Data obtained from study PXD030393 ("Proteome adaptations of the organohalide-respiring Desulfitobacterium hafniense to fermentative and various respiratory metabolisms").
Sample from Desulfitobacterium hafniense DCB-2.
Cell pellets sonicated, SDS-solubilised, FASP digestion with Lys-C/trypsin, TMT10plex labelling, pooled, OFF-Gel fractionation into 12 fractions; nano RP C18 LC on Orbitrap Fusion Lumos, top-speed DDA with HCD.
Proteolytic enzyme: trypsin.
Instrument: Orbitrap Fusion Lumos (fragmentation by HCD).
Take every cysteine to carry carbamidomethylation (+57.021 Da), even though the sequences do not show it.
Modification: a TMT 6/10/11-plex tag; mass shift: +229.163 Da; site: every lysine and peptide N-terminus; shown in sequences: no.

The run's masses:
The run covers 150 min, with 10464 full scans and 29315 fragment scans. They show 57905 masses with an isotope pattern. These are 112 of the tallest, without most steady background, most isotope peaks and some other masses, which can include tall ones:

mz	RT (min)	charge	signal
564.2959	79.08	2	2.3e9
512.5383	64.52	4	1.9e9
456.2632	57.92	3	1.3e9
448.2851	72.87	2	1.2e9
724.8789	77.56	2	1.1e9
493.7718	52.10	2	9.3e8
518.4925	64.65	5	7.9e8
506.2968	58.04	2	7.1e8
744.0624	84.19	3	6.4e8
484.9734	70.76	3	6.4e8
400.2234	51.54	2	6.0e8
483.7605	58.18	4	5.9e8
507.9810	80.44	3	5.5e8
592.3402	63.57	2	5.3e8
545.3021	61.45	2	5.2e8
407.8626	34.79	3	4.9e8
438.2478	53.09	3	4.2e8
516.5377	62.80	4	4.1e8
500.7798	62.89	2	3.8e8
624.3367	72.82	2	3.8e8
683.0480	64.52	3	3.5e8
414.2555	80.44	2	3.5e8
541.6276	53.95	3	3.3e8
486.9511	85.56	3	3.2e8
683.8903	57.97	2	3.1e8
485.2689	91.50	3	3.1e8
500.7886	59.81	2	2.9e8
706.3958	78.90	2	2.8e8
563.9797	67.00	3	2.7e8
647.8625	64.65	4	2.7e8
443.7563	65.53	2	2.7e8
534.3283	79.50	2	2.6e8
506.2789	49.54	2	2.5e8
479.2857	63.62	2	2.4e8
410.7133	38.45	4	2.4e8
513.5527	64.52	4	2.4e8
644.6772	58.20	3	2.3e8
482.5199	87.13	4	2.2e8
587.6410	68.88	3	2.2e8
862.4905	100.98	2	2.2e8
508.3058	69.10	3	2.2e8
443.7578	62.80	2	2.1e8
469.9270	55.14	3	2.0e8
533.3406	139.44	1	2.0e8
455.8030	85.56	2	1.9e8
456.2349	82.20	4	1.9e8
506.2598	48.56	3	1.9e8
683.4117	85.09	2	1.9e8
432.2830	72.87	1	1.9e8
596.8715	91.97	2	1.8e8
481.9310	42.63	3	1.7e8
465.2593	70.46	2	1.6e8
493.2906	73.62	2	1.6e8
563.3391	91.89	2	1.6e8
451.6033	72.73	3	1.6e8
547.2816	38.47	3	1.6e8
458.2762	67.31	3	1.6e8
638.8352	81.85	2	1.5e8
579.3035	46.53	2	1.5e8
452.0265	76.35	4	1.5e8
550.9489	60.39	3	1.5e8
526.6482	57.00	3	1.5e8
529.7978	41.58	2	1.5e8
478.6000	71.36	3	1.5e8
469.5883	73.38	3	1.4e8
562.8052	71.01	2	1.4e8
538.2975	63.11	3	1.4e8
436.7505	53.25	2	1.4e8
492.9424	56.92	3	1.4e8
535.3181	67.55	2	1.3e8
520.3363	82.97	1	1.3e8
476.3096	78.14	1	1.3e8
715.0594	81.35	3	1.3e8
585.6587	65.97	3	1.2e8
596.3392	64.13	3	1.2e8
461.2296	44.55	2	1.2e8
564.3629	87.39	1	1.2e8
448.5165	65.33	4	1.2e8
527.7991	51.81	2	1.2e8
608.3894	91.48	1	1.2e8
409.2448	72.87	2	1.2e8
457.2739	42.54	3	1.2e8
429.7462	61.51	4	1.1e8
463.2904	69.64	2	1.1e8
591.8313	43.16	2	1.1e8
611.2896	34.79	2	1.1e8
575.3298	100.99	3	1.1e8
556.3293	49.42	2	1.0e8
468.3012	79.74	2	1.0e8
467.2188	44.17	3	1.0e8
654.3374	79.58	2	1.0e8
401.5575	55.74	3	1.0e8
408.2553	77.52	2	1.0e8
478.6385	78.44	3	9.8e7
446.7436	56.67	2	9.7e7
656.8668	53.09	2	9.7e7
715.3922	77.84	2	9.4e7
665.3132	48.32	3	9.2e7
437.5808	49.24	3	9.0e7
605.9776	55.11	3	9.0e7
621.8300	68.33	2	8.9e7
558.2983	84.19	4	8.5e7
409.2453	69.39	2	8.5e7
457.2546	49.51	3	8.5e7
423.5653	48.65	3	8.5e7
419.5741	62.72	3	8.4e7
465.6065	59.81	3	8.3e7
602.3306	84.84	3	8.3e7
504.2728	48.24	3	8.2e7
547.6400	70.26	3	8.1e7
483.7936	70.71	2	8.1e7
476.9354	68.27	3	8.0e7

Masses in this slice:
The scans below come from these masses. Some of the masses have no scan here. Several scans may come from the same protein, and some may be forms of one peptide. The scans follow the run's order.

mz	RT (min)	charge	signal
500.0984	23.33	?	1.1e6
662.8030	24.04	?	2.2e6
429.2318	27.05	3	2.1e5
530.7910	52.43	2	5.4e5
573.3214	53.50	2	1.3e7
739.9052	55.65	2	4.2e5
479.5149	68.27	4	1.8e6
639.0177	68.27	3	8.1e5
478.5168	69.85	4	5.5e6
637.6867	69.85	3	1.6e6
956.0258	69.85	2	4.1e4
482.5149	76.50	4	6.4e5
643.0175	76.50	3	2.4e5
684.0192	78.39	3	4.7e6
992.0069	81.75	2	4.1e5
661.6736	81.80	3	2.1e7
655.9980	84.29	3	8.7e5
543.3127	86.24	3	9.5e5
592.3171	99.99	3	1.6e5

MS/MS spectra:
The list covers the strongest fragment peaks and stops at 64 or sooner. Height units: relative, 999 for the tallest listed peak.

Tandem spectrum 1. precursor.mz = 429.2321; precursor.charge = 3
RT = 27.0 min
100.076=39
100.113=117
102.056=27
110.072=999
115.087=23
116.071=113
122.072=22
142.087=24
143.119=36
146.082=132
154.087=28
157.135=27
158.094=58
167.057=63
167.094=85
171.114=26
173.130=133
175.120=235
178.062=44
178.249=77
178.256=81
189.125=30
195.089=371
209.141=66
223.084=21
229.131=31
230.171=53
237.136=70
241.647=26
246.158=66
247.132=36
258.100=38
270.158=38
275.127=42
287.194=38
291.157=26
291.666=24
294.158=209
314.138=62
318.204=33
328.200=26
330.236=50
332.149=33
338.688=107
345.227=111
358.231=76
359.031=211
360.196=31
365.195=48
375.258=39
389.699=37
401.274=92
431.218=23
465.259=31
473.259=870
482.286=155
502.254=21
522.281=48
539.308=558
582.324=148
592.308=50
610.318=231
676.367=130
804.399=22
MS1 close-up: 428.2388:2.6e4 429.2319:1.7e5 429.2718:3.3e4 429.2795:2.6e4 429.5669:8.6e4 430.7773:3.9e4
What each peak is:
mz,ion
175.120,y1 +R
246.158,y2 +A
345.227,y3 +V
482.286,y4 +H
241.647,y4^2
539.308,y5 +G
270.158,y5^2
676.367,y6 +H
338.688,y6^2
287.194,b1 +G
358.231,b2 +A
473.259,b3 +D
610.318,b4 +H
804.399,b6 +HG
158.094,y1-NH3
229.131,y2-NH3
328.200,y3-NH3
465.259,y4-NH3
522.281,y5-NH3
592.308,b4-H2O
330.236,a2
582.324,a4
143.119,internal VA-CO
167.094,internal HG-CO
171.114,internal VA
195.089,internal HG
209.141,internal HV-CO
237.136,internal HV
247.132,internal HH-CO
275.127,internal HH
294.158,internal GHV
332.149,internal HHG
365.195,internal GHVA
431.218,internal HGHV
110.072,immonium H
230.171,intact tag
Candidates:
1) GADHHGHVAR, probability 0.99
Source protein: Arginine--tRNA ligase (argS, B8FZ89)

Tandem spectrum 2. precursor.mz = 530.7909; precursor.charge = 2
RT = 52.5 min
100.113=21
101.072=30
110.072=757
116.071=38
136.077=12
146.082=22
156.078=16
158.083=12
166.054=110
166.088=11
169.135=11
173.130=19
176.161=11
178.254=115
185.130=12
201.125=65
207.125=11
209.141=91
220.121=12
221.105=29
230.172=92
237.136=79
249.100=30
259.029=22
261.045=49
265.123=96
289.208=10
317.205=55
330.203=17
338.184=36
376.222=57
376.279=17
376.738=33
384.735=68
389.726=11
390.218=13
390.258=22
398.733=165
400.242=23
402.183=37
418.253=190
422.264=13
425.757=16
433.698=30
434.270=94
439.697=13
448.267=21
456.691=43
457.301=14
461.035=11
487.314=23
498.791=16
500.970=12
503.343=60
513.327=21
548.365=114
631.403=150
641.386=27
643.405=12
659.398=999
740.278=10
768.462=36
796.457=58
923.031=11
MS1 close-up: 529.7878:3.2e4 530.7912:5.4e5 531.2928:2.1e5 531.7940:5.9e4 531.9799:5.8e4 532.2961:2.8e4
What each peak is:
mz,ion
166.054,y1 +M(+15.99)
265.123,y2 +V
402.183,y3 +H
317.205,b1 +S
418.253,b2 +T
659.398,b4 +LQ
796.457,b5 +H
398.733,b5^2
448.267,b6^2 +V
201.125,y2-CH4SO
338.184,y3-CH4SO
400.242,b2-H2O
513.327,b3-H2O
641.386,b4-H2O
389.726,b5-H2O^2
390.218,b5-NH3^2
289.208,a1
390.258,a2
503.343,a3
631.403,a4
768.462,a5
498.791,parent-CH4SO^2
209.141,internal HV-CO
237.136,internal HV
101.072,immonium Q
110.072,immonium H
230.172,intact tag
Candidates:
1) STLQHVM(+15.99), probability 0.95
Source protein: Polyamine aminopropyltransferase (speE, B8FZR1)

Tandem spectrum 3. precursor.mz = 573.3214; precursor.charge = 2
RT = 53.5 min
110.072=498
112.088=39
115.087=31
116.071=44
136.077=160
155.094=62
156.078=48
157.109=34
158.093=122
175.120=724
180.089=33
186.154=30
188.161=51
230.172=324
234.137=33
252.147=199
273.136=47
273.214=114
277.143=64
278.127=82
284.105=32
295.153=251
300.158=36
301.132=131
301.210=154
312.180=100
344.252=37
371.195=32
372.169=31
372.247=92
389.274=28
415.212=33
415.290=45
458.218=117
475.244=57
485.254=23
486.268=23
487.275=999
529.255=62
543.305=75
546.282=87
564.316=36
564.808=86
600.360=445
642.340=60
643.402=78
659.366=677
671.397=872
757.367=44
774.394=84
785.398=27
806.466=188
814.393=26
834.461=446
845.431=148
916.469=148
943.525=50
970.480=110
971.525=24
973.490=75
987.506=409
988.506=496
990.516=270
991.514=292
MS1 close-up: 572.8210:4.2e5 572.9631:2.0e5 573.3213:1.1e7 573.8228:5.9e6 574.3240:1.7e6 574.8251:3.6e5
What each peak is:
mz,ion
175.120,y1 +R
312.180,y2 +H
475.244,y3 +Y
546.282,y4 +A
659.366,y5 +I
774.394,y6 +D
845.431,y7 +A
301.210,b1 +A
372.247,b2 +A
487.275,b3 +D
600.360,b4 +I
671.397,b5 +A
834.461,b6 +Y
971.525,b7 +H
486.268,b7^2
157.109,y1-H2O
158.093,y1-NH3
295.153,y2-NH3
458.218,y3-NH3
529.255,y4-NH3
642.340,y5-NH3
757.367,y6-NH3
273.214,a1
344.252,a2
643.402,a5
806.466,a6
943.525,a7
564.316,parent-H2O^2
564.808,parent-NH3^2
273.136,internal YH-CO
300.158,internal ADI
301.132,internal YH
371.195,internal ADIA
372.169,internal AYH
485.254,internal IAYH
110.072,immonium H
112.088,immonium R-NH3
136.077,immonium Y
230.172,intact tag
Candidates:
1) AADIAYHR, probability 0.99
Source protein: Arginine--tRNA ligase (argS, B8FZ89)

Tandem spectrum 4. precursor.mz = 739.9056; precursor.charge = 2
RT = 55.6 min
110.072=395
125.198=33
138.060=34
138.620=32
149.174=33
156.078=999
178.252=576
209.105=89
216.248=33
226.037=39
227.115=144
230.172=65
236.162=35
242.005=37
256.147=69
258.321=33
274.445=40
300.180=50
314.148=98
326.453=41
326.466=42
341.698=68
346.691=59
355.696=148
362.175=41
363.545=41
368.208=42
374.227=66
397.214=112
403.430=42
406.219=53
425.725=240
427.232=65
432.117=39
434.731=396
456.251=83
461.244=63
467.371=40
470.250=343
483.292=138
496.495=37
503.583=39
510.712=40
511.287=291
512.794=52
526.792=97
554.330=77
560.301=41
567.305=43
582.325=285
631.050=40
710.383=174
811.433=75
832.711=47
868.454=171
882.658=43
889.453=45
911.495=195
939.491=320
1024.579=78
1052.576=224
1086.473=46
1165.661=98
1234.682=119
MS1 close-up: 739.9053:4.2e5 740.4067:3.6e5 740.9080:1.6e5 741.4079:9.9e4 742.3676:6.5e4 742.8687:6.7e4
What each peak is:
mz,ion
156.078,y1 +H
227.115,y2 +A
314.148,y3 +S
427.232,y4 +L
374.227,b2 +SG
511.287,b3 +H
582.325,b4 +A
710.383,b5 +Q
811.433,b6 +T
406.219,b6^2
868.454,b7 +G
434.731,b7^2
939.491,b8 +A
470.250,b8^2
1052.576,b9 +L
526.792,b9^2
1165.661,b10 +L
209.105,y2-H2O
397.214,b6-H2O^2
425.725,b7-H2O^2
461.244,b8-H2O^2
1234.682,b11-H2O
483.292,a3
554.330,a4
911.495,a8
1024.579,a9
110.072,immonium H
230.172,intact tag
Candidates:
1) SGHAQTGALLSAH, probability 0.99
Source protein: Metal dependent phosphohydrolase (Dhaf_3619, B8FQU9)

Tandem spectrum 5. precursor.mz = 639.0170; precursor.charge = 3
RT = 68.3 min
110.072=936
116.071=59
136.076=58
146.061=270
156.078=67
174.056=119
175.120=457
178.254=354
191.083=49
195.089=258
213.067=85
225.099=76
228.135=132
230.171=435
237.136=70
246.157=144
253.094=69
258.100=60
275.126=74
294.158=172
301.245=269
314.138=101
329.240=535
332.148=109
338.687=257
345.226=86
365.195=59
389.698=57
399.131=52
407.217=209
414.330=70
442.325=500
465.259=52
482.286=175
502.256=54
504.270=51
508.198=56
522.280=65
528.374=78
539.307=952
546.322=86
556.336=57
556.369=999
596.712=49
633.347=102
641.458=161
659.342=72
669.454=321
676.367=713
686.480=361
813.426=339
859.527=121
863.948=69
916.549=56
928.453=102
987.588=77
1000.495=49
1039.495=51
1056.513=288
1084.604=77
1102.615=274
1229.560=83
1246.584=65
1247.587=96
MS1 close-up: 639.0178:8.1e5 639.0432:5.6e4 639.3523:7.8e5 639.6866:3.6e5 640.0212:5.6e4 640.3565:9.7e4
Compared with scan 1, the neutral mass is about 629.35 Da heavier. Recurring here: that scan's y1, y2, y3, y4, y5, y6 and y6^2. Moved by the same mass: scan 1's b1 to 916.549 (b6 here), b2 to 987.588 (b7 here), b3 to 1102.615 (b8 here).
What each peak is:
mz,ion
175.120,y1 +R
246.157,y2 +A
345.226,y3 +V
482.286,y4 +H
539.307,y5 +G
676.367,y6 +H
338.687,y6^2
813.426,y7 +H
407.217,y7^2
928.453,y8 +D
1056.513,y10 +GA
1246.584,y11 +W(+3.99)
329.240,b1 +V
442.325,b2 +I
556.369,b3 +N
669.454,b4 +I
859.527,b5 +W(+3.99)
916.549,b6 +G
987.588,b7 +A
1102.615,b8 +D
465.259,y4-NH3
522.280,y5-NH3
659.342,y6-NH3
1039.495,y10-NH3
1229.560,y11-NH3
1084.604,b8-H2O
301.245,a1
414.330,a2
528.374,a3
641.458,a4
195.089,internal HG
225.099,internal DH-CO
228.135,internal IN
237.136,internal HV
253.094,internal DH
275.126,internal HH
294.158,internal GHV
332.148,internal HHG
365.195,internal GHVA
110.072,immonium H
230.171,intact tag
1247.587,y11 13C
Candidates:
1) VINIW(+3.99)GADHHGHVAR, probability 0.90
Source protein: Arginine--tRNA ligase (argS, B8FZ89)

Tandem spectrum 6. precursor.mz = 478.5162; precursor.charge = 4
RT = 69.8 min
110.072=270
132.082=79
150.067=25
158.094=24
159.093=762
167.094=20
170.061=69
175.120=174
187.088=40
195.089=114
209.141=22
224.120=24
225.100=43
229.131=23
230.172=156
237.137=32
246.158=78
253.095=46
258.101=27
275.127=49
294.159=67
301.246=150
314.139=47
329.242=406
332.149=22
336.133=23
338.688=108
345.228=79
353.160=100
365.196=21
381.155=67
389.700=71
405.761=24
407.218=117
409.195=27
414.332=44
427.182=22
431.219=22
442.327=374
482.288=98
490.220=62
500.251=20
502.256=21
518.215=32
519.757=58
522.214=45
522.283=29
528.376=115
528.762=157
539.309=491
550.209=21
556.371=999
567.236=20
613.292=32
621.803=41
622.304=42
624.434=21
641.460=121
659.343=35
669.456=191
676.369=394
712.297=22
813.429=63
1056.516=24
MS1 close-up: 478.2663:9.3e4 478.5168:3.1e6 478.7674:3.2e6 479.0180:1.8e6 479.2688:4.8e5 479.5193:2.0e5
Relative to scan 5, this peptide measures about 3.99 Da lighter. The peaks in common include scan 5's y3, y4, y5, y6, y6^2, y7, y7^2 and y10.
What each peak is:
mz,ion
175.120,y1 +R
246.158,y2 +A
345.228,y3 +V
482.288,y4 +H
539.309,y5 +G
676.369,y6 +H
338.688,y6^2
813.429,y7 +H
407.218,y7^2
500.251,y9^2 +AD
1056.516,y10 +G
528.762,y10^2
621.803,y11^2 +W
329.242,b1 +V
442.327,b2 +I
556.371,b3 +N
669.456,b4 +I
158.094,y1-NH3
229.131,y2-NH3
522.283,y5-NH3
659.343,y6-NH3
519.757,y10-H2O^2
613.292,y11-NH3^2
301.246,a1
414.332,a2
528.376,a3
641.460,a4
167.094,internal HG-CO
195.089,internal HG
209.141,internal HV-CO
225.100,internal DH-CO
237.137,internal HV
253.095,internal DH
275.127,internal HH
294.159,internal GHV
332.149,internal HHG
365.196,internal GHVA
381.155,internal GADH
431.219,internal HGHV
110.072,immonium H
159.093,immonium W
230.172,intact tag
622.304,y11^2 13C
Candidates:
1) VINIWGADHHGHVAR, probability 0.99
Source protein: Arginine--tRNA ligase (argS, B8FZ89)

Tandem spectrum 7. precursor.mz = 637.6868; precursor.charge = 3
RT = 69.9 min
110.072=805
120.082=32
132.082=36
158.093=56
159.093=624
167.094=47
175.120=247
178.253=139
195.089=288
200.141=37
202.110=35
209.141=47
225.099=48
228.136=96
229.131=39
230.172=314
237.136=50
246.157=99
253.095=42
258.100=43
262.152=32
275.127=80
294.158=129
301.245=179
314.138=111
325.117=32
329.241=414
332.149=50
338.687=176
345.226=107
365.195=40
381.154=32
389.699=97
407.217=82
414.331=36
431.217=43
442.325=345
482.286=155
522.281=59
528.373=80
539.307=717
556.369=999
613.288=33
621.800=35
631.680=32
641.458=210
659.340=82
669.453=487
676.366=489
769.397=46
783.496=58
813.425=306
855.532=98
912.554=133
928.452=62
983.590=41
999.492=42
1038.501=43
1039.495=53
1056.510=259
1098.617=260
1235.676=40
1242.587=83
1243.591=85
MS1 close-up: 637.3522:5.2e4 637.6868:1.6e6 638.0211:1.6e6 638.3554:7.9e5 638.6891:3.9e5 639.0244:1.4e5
Same neutral mass as scan 6, in a different charge state and at about the same time. Shared peaks include that scan's y4, y5, y6, y6^2, y7, y7^2, y10 and y11^2.
What each peak is:
mz,ion
175.120,y1 +R
246.157,y2 +A
345.226,y3 +V
482.286,y4 +H
539.307,y5 +G
676.366,y6 +H
338.687,y6^2
813.425,y7 +H
407.217,y7^2
928.452,y8 +D
999.492,y9 +A
1056.510,y10 +G
1242.587,y11 +W
621.800,y11^2
329.241,b1 +V
442.325,b2 +I
556.369,b3 +N
669.453,b4 +I
855.532,b5 +W
912.554,b6 +G
983.590,b7 +A
1098.617,b8 +D
1235.676,b9 +H
158.093,y1-NH3
229.131,y2-NH3
522.281,y5-NH3
659.340,y6-NH3
1038.501,y10-H2O
1039.495,y10-NH3
613.288,y11-NH3^2
301.245,a1
414.331,a2
528.373,a3
641.458,a4
631.680,parent-H2O^3
167.094,internal HG-CO
195.089,internal HG
200.141,internal IN-CO
209.141,internal HV-CO
225.099,internal DH-CO
228.136,internal IN
237.136,internal HV
253.095,internal DH
275.127,internal HH
294.158,internal GHV
332.149,internal HHG
365.195,internal GHVA
381.154,internal GADH
431.217,internal HGHV
110.072,immonium H
159.093,immonium W
230.172,intact tag
1243.591,y11 13C
Candidates:
1) VINIWGADHHGHVAR, probability 0.99
Source protein: Arginine--tRNA ligase (argS, B8FZ89)

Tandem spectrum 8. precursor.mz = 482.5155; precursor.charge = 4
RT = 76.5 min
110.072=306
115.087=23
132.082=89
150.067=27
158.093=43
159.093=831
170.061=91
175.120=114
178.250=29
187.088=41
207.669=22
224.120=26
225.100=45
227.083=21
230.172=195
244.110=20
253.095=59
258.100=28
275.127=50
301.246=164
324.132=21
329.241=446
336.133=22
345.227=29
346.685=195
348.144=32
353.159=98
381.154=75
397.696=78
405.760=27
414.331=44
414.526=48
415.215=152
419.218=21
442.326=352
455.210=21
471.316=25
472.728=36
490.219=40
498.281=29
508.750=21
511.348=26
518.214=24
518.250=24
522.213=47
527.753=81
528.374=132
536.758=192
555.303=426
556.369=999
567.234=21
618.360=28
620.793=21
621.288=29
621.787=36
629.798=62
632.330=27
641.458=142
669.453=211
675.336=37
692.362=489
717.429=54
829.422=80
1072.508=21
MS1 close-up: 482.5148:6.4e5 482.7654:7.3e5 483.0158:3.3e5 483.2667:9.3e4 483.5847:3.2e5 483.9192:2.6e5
Relative to scan 7, the neutral mass is about 15.99 Da heavier. The peaks in common include that scan's b1, b2, b3, b4, y1 and y3. Shifted by that mass, divided by the ion's charge: scan 7's y4 to 498.281, y5 to 555.303, y6 to 692.362, y6^2 to 346.685, y7 to 829.422.
What each peak is:
mz,ion
175.120,y1 +R
345.227,y3 +VA
498.281,y4 +H(+15.99)
555.303,y5 +G
692.362,y6 +H
346.685,y6^2
829.422,y7 +H
415.215,y7^2
472.728,y8^2 +D
1072.508,y10 +GA
536.758,y10^2
629.798,y11^2 +W
329.241,b1 +V
442.326,b2 +I
556.369,b3 +N
669.453,b4 +I
158.093,y1-NH3
675.336,y6-NH3
527.753,y10-H2O^2
620.793,y11-H2O^2
621.288,y11-NH3^2
301.246,a1
414.331,a2
528.374,a3
641.458,a4
225.100,internal DH-CO
244.110,internal WG
253.095,internal DH
275.127,internal HH
324.132,internal ADH
348.144,internal HGH(+15.99)
381.154,internal GADH
110.072,immonium H
159.093,immonium W
230.172,intact tag
621.787,y11-NH3^2 13C
Candidates:
1) VINIWGADHHGH(+15.99)VAR, probability 0.90
Source protein: Arginine--tRNA ligase (argS, B8FZ89)

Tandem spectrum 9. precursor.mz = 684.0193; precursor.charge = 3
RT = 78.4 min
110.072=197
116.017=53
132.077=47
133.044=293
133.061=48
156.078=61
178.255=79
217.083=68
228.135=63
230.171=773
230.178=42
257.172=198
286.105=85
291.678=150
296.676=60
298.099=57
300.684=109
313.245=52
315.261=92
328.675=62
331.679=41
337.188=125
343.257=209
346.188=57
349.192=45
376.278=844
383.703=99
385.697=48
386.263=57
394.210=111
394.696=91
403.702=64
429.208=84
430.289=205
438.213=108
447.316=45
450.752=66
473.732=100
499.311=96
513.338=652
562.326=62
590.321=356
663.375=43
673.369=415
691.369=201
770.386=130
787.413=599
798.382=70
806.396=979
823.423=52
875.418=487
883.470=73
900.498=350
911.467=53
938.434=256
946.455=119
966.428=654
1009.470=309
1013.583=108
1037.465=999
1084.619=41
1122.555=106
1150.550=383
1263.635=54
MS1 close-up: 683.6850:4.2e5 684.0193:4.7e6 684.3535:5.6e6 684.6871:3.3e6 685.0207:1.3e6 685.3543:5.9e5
What each peak is:
mz,ion
376.278,y1 +K
513.338,y2 +H
257.172,y2^2
673.369,y3 +C
337.188,y3^2
787.413,y4 +N
394.210,y4^2
900.498,y5 +L
450.752,y5^2
1013.583,y6 +L
1084.619,y7 +A
343.257,b1 +L
430.289,b2 +S
590.321,b3 +C
691.369,b4 +T
806.396,b5 +D
966.428,b6 +C
1037.465,b7 +A
1150.550,b8 +L
1263.635,b9 +L
328.675,y3-NH3^2
770.386,y4-NH3
385.697,y4-NH3^2
883.470,y5-NH3
315.261,a1
562.326,a3
663.375,a4
938.434,a6
1009.470,a7
1122.555,a8
217.083,internal TD
228.135,internal LN
298.099,internal CH
110.072,immonium H
133.044,immonium C(cam)
230.171,intact tag
Candidates:
1) LSCTDCALLNCHK, probability 0.99
Source protein: Metal-binding protein (Dhaf_4575, B8FWS8)

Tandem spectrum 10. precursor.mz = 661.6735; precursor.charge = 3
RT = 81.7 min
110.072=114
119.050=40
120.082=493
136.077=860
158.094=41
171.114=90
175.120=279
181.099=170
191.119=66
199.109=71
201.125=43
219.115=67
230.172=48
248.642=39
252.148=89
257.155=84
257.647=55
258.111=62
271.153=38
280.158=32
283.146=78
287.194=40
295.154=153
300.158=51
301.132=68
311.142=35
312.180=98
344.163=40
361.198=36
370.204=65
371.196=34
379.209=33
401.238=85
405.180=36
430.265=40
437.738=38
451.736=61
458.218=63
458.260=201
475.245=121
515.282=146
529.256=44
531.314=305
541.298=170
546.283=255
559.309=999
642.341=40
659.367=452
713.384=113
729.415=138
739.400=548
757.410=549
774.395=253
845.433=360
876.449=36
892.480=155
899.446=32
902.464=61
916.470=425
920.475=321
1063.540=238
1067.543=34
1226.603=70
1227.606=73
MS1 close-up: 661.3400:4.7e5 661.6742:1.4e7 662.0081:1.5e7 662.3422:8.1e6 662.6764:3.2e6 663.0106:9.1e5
Against scan 3, the neutral mass is about 837.37 Da heavier. The peaks in common include that scan's y1, y2, y3, y4, y5, y6 and y7.
What each peak is:
mz,ion
175.120,y1 +R
312.180,y2 +H
475.245,y3 +Y
546.283,y4 +A
659.367,y5 +I
774.395,y6 +D
845.433,y7 +A
916.470,y8 +A
1063.540,y9 +F
1226.603,y10 +Y
287.194,b1 +G
401.238,b2 +N
458.260,b3 +G
559.309,b4 +T
757.410,b6 +PT
920.475,b7 +Y
1067.543,b8 +F
158.094,y1-NH3
295.154,y2-NH3
458.218,y3-NH3
529.256,y4-NH3
642.341,y5-NH3
899.446,y8-NH3
541.298,b4-H2O
739.400,b6-H2O
902.464,b7-H2O
430.265,a3
531.314,a4
729.415,a6
892.480,a7
171.114,internal TP-CO
181.099,internal TP-H2O
191.119,internal FA-CO
199.109,internal TP
219.115,internal FA
258.111,internal AAD
283.146,internal YF-CO
300.158,internal TPT
301.132,internal YH
311.142,internal YF
371.196,internal AADI
405.180,internal FAAD
110.072,immonium H
120.082,immonium F
136.077,immonium Y
230.172,intact tag
1227.606,y10 13C
Candidates:
1) GNGTPTYFAADIAYHR, probability 0.99
Source protein: Arginine--tRNA ligase (argS, B8FZ89)

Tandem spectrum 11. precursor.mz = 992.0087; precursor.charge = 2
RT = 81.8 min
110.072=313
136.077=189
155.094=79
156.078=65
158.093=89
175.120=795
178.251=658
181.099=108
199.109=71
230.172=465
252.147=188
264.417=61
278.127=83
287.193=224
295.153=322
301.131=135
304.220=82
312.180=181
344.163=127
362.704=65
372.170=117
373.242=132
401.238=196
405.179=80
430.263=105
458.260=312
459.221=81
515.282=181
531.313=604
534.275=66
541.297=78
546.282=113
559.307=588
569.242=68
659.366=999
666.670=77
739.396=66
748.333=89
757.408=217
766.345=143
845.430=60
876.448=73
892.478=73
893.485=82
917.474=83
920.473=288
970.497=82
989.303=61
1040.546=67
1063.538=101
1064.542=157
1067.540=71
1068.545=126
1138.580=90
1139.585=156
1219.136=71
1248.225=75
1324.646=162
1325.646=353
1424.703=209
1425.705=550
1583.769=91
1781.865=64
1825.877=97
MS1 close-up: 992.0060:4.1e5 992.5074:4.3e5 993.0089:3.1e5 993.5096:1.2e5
The same neutral mass as scan 10, in a different charge state and at about the same time. Recurring here: that scan's b7, b8, y1, y2, y4, y5, y7 and y9.
What each peak is:
mz,ion
175.120,y1 +R
312.180,y2 +H
546.282,y4 +AY
659.366,y5 +I
845.430,y7 +AD
1063.538,y9 +FA
1424.703,y12 +PTY
287.193,b1 +G
401.238,b2 +N
458.260,b3 +G
559.307,b4 +T
757.408,b6 +PT
920.473,b7 +Y
1067.540,b8 +F
1138.580,b9 +A
1324.646,b11 +AD
158.093,y1-NH3
295.153,y2-NH3
541.297,b4-H2O
739.396,b6-H2O
373.242,a2
430.263,a3
531.313,a4
892.478,a7
181.099,internal TP-H2O
199.109,internal TP
301.131,internal YH
372.170,internal AYH
405.179,internal FAAD
110.072,immonium H
136.077,immonium Y
230.172,intact tag
893.485,a7 13C
Candidates:
1) GNGTPTYFAADIAYHR, probability 0.99
Source protein: Arginine--tRNA ligase (argS, B8FZ89)

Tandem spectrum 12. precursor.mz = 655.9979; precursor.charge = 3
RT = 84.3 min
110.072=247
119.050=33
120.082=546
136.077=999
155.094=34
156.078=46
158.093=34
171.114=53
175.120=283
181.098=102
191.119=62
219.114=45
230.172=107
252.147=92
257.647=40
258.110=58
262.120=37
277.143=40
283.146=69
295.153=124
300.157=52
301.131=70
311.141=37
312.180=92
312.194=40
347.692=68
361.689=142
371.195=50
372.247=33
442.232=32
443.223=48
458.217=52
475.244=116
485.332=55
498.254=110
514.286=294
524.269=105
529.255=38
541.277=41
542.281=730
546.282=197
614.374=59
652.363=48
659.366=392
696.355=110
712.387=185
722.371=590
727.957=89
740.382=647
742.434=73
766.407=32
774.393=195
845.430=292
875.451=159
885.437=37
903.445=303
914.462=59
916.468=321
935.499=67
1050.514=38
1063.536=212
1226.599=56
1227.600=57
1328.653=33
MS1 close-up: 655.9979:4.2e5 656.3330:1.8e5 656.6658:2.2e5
Relative to scan 10, this peptide measures about 17.03 Da lighter. Recurring here: that scan's y3, y4, y5, y6, y7, y8, y9 and y10. Shifted by that mass: scan 10's b4 to 542.281, b6 to 740.382, b7 to 903.445, b8 to 1050.514.
What each peak is:
mz,ion
175.120,y1 +R
312.180,y2 +H
475.244,y3 +Y
546.282,y4 +A
659.366,y5 +I
774.393,y6 +D
845.430,y7 +A
916.468,y8 +A
1063.536,y9 +F
1226.599,y10 +Y
542.281,b4
740.382,b6 +PT
903.445,b7 +Y
1050.514,b8 +F
158.093,y1-NH3
295.153,y2-NH3
458.217,y3-NH3
529.255,y4-NH3
524.269,b4-H2O
722.371,b6-H2O
885.437,b7-H2O
514.286,a4
712.387,a6
875.451,a7
191.119,internal FA-CO
219.114,internal FA
258.110,internal AAD
283.146,internal YF-CO
300.157,internal TPT
301.131,internal YH
311.141,internal YF
371.195,internal AADI
110.072,immonium H
120.082,immonium F
136.077,immonium Y
230.172,intact tag
1227.600,y10 13C
Candidates:
1) GN(-17.03)GTPTYFAADIAYHR, probability 0.70
2) another sequence or form, probability 0.30
Source protein: Arginine--tRNA ligase (argS, B8FZ89), if the peptide is right

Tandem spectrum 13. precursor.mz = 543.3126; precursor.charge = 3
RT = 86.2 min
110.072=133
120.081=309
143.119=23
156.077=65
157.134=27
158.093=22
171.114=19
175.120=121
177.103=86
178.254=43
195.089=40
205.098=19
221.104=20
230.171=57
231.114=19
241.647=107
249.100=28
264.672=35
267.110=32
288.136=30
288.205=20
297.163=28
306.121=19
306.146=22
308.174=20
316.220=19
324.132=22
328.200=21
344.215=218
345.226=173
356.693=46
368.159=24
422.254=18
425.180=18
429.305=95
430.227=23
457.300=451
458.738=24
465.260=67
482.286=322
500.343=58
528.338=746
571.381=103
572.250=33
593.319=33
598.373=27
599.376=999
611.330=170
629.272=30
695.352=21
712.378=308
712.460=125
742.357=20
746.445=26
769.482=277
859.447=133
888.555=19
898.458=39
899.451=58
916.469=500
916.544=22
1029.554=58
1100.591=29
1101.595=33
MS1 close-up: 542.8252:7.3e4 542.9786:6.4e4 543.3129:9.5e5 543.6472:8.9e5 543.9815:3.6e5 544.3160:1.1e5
What each peak is:
mz,ion
175.120,y1 +R
288.205,y2 +L
345.226,y3 +G
482.286,y4 +H
241.647,y4^2
611.330,y5 +E
712.378,y6 +T
356.693,y6^2
859.447,y7 +F
430.227,y7^2
916.469,y8 +G
458.738,y8^2
1029.554,y9 +I
1100.591,y10 +A
344.215,b1 +N
457.300,b2 +L
528.338,b3 +A
599.376,b4 +A
712.460,b5 +I
769.482,b6 +G
916.544,b7 +F
158.093,y1-NH3
328.200,y3-NH3
465.260,y4-NH3
593.319,y5-H2O
297.163,y5-H2O^2
695.352,y6-NH3
898.458,y8-H2O
899.451,y8-NH3
316.220,a1
429.305,a2
500.343,a3
571.381,a4
888.555,a7
143.119,internal IG-CO
171.114,internal IG
177.103,internal GF-CO
195.089,internal HG
205.098,internal GF
249.100,internal EH-H2O
267.110,internal EH
288.136,internal GFT-H2O
306.121,internal EHG-H2O
306.146,internal GFT
308.174,internal HGL
324.132,internal EHG
368.159,internal TEH
425.180,internal TEHG
110.072,immonium H
120.081,immonium F
230.171,intact tag
1101.595,y10 13C
Candidates:
1) NLAAIGFTEHGLR, probability 0.99
Source protein: Metal dependent phosphohydrolase (Dhaf_3619, B8FQU9)

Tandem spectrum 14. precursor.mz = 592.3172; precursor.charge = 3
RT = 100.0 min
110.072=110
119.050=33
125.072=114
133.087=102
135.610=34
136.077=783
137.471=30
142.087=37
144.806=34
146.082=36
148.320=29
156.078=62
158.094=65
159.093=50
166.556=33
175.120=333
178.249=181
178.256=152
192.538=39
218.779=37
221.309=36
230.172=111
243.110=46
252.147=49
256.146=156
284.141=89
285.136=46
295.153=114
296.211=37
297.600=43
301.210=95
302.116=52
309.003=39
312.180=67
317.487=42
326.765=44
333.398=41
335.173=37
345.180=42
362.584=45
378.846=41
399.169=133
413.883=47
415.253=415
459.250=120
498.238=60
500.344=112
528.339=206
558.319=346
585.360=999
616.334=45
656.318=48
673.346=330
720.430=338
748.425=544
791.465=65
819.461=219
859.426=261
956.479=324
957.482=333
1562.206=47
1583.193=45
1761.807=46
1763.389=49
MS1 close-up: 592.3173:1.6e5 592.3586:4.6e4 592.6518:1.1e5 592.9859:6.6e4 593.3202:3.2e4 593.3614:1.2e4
What each peak is:
mz,ion
175.120,y1 +R
312.180,y2 +H
459.250,y3 +F
558.319,y4 +V
673.346,y5 +D
859.426,y6 +W
956.479,y7 +P
301.210,b1 +A
415.253,b2 +N
528.339,b3 +L
585.360,b4 +G
748.425,b5 +Y
819.461,b6 +A
158.094,y1-NH3
295.153,y2-NH3
656.318,y5-NH3
500.344,a3
720.430,a5
791.465,a6
256.146,internal PW-CO
284.141,internal PW
285.136,internal FH
302.116,internal WD
399.169,internal PWD
498.238,internal PWDV
110.072,immonium H
136.077,immonium Y
159.093,immonium W
230.172,intact tag
957.482,y7 13C
Candidates:
1) ANLGYAPWDVFHR, probability 0.99
Source protein: Integral membrane protein (Dhaf_1382, B8G2C0)

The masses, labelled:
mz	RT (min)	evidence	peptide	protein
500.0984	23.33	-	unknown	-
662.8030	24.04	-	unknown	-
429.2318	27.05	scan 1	GADHHGHVAR	argS
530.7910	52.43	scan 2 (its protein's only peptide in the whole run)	STLQHVM(+15.99)	speE (rests on one peptide)
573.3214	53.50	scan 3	AADIAYHR	argS
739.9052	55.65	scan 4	SGHAQTGALLSAH	Metal dependent phosphohydrolase (B8FQU9)
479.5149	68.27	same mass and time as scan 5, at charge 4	VINIW(+3.99)GADHHGHVAR	argS
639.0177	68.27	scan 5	VINIW(+3.99)GADHHGHVAR	argS
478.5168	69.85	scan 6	VINIWGADHHGHVAR	argS
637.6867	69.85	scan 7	VINIWGADHHGHVAR	argS
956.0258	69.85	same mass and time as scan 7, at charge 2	VINIWGADHHGHVAR	argS
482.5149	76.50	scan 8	VINIWGADHHGH(+15.99)VAR	argS
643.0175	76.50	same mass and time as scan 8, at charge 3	VINIWGADHHGH(+15.99)VAR	argS
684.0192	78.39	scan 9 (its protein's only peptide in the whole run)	LSCTDCALLNCHK	Metal-binding protein (B8FWS8) (rests on one peptide)
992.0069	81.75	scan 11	GNGTPTYFAADIAYHR	argS
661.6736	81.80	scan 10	GNGTPTYFAADIAYHR	argS
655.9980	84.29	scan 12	GN(-17.03)GTPTYFAADIAYHR (uncertain)	argS, if the peptide is right
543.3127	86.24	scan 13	NLAAIGFTEHGLR	Metal dependent phosphohydrolase (B8FQU9)
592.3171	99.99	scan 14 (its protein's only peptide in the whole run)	ANLGYAPWDVFHR	Integral membrane protein (B8G2C0) (rests on one peptide)

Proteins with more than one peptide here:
- Scans 1, 3, 5, 6, 7, 8, 10 and 11: 4 peptides of Arginine--tRNA ligase (argS, B8FZ89). These scans cover residues 313-328 and 338-352 of its 561 residues. Scan 12 may belong here too.
- Scans 4 and 13: 2 peptides of Metal dependent phosphohydrolase (Dhaf_3619, B8FQU9). These scans cover residues 25-37 and 79-91 of its 220 residues.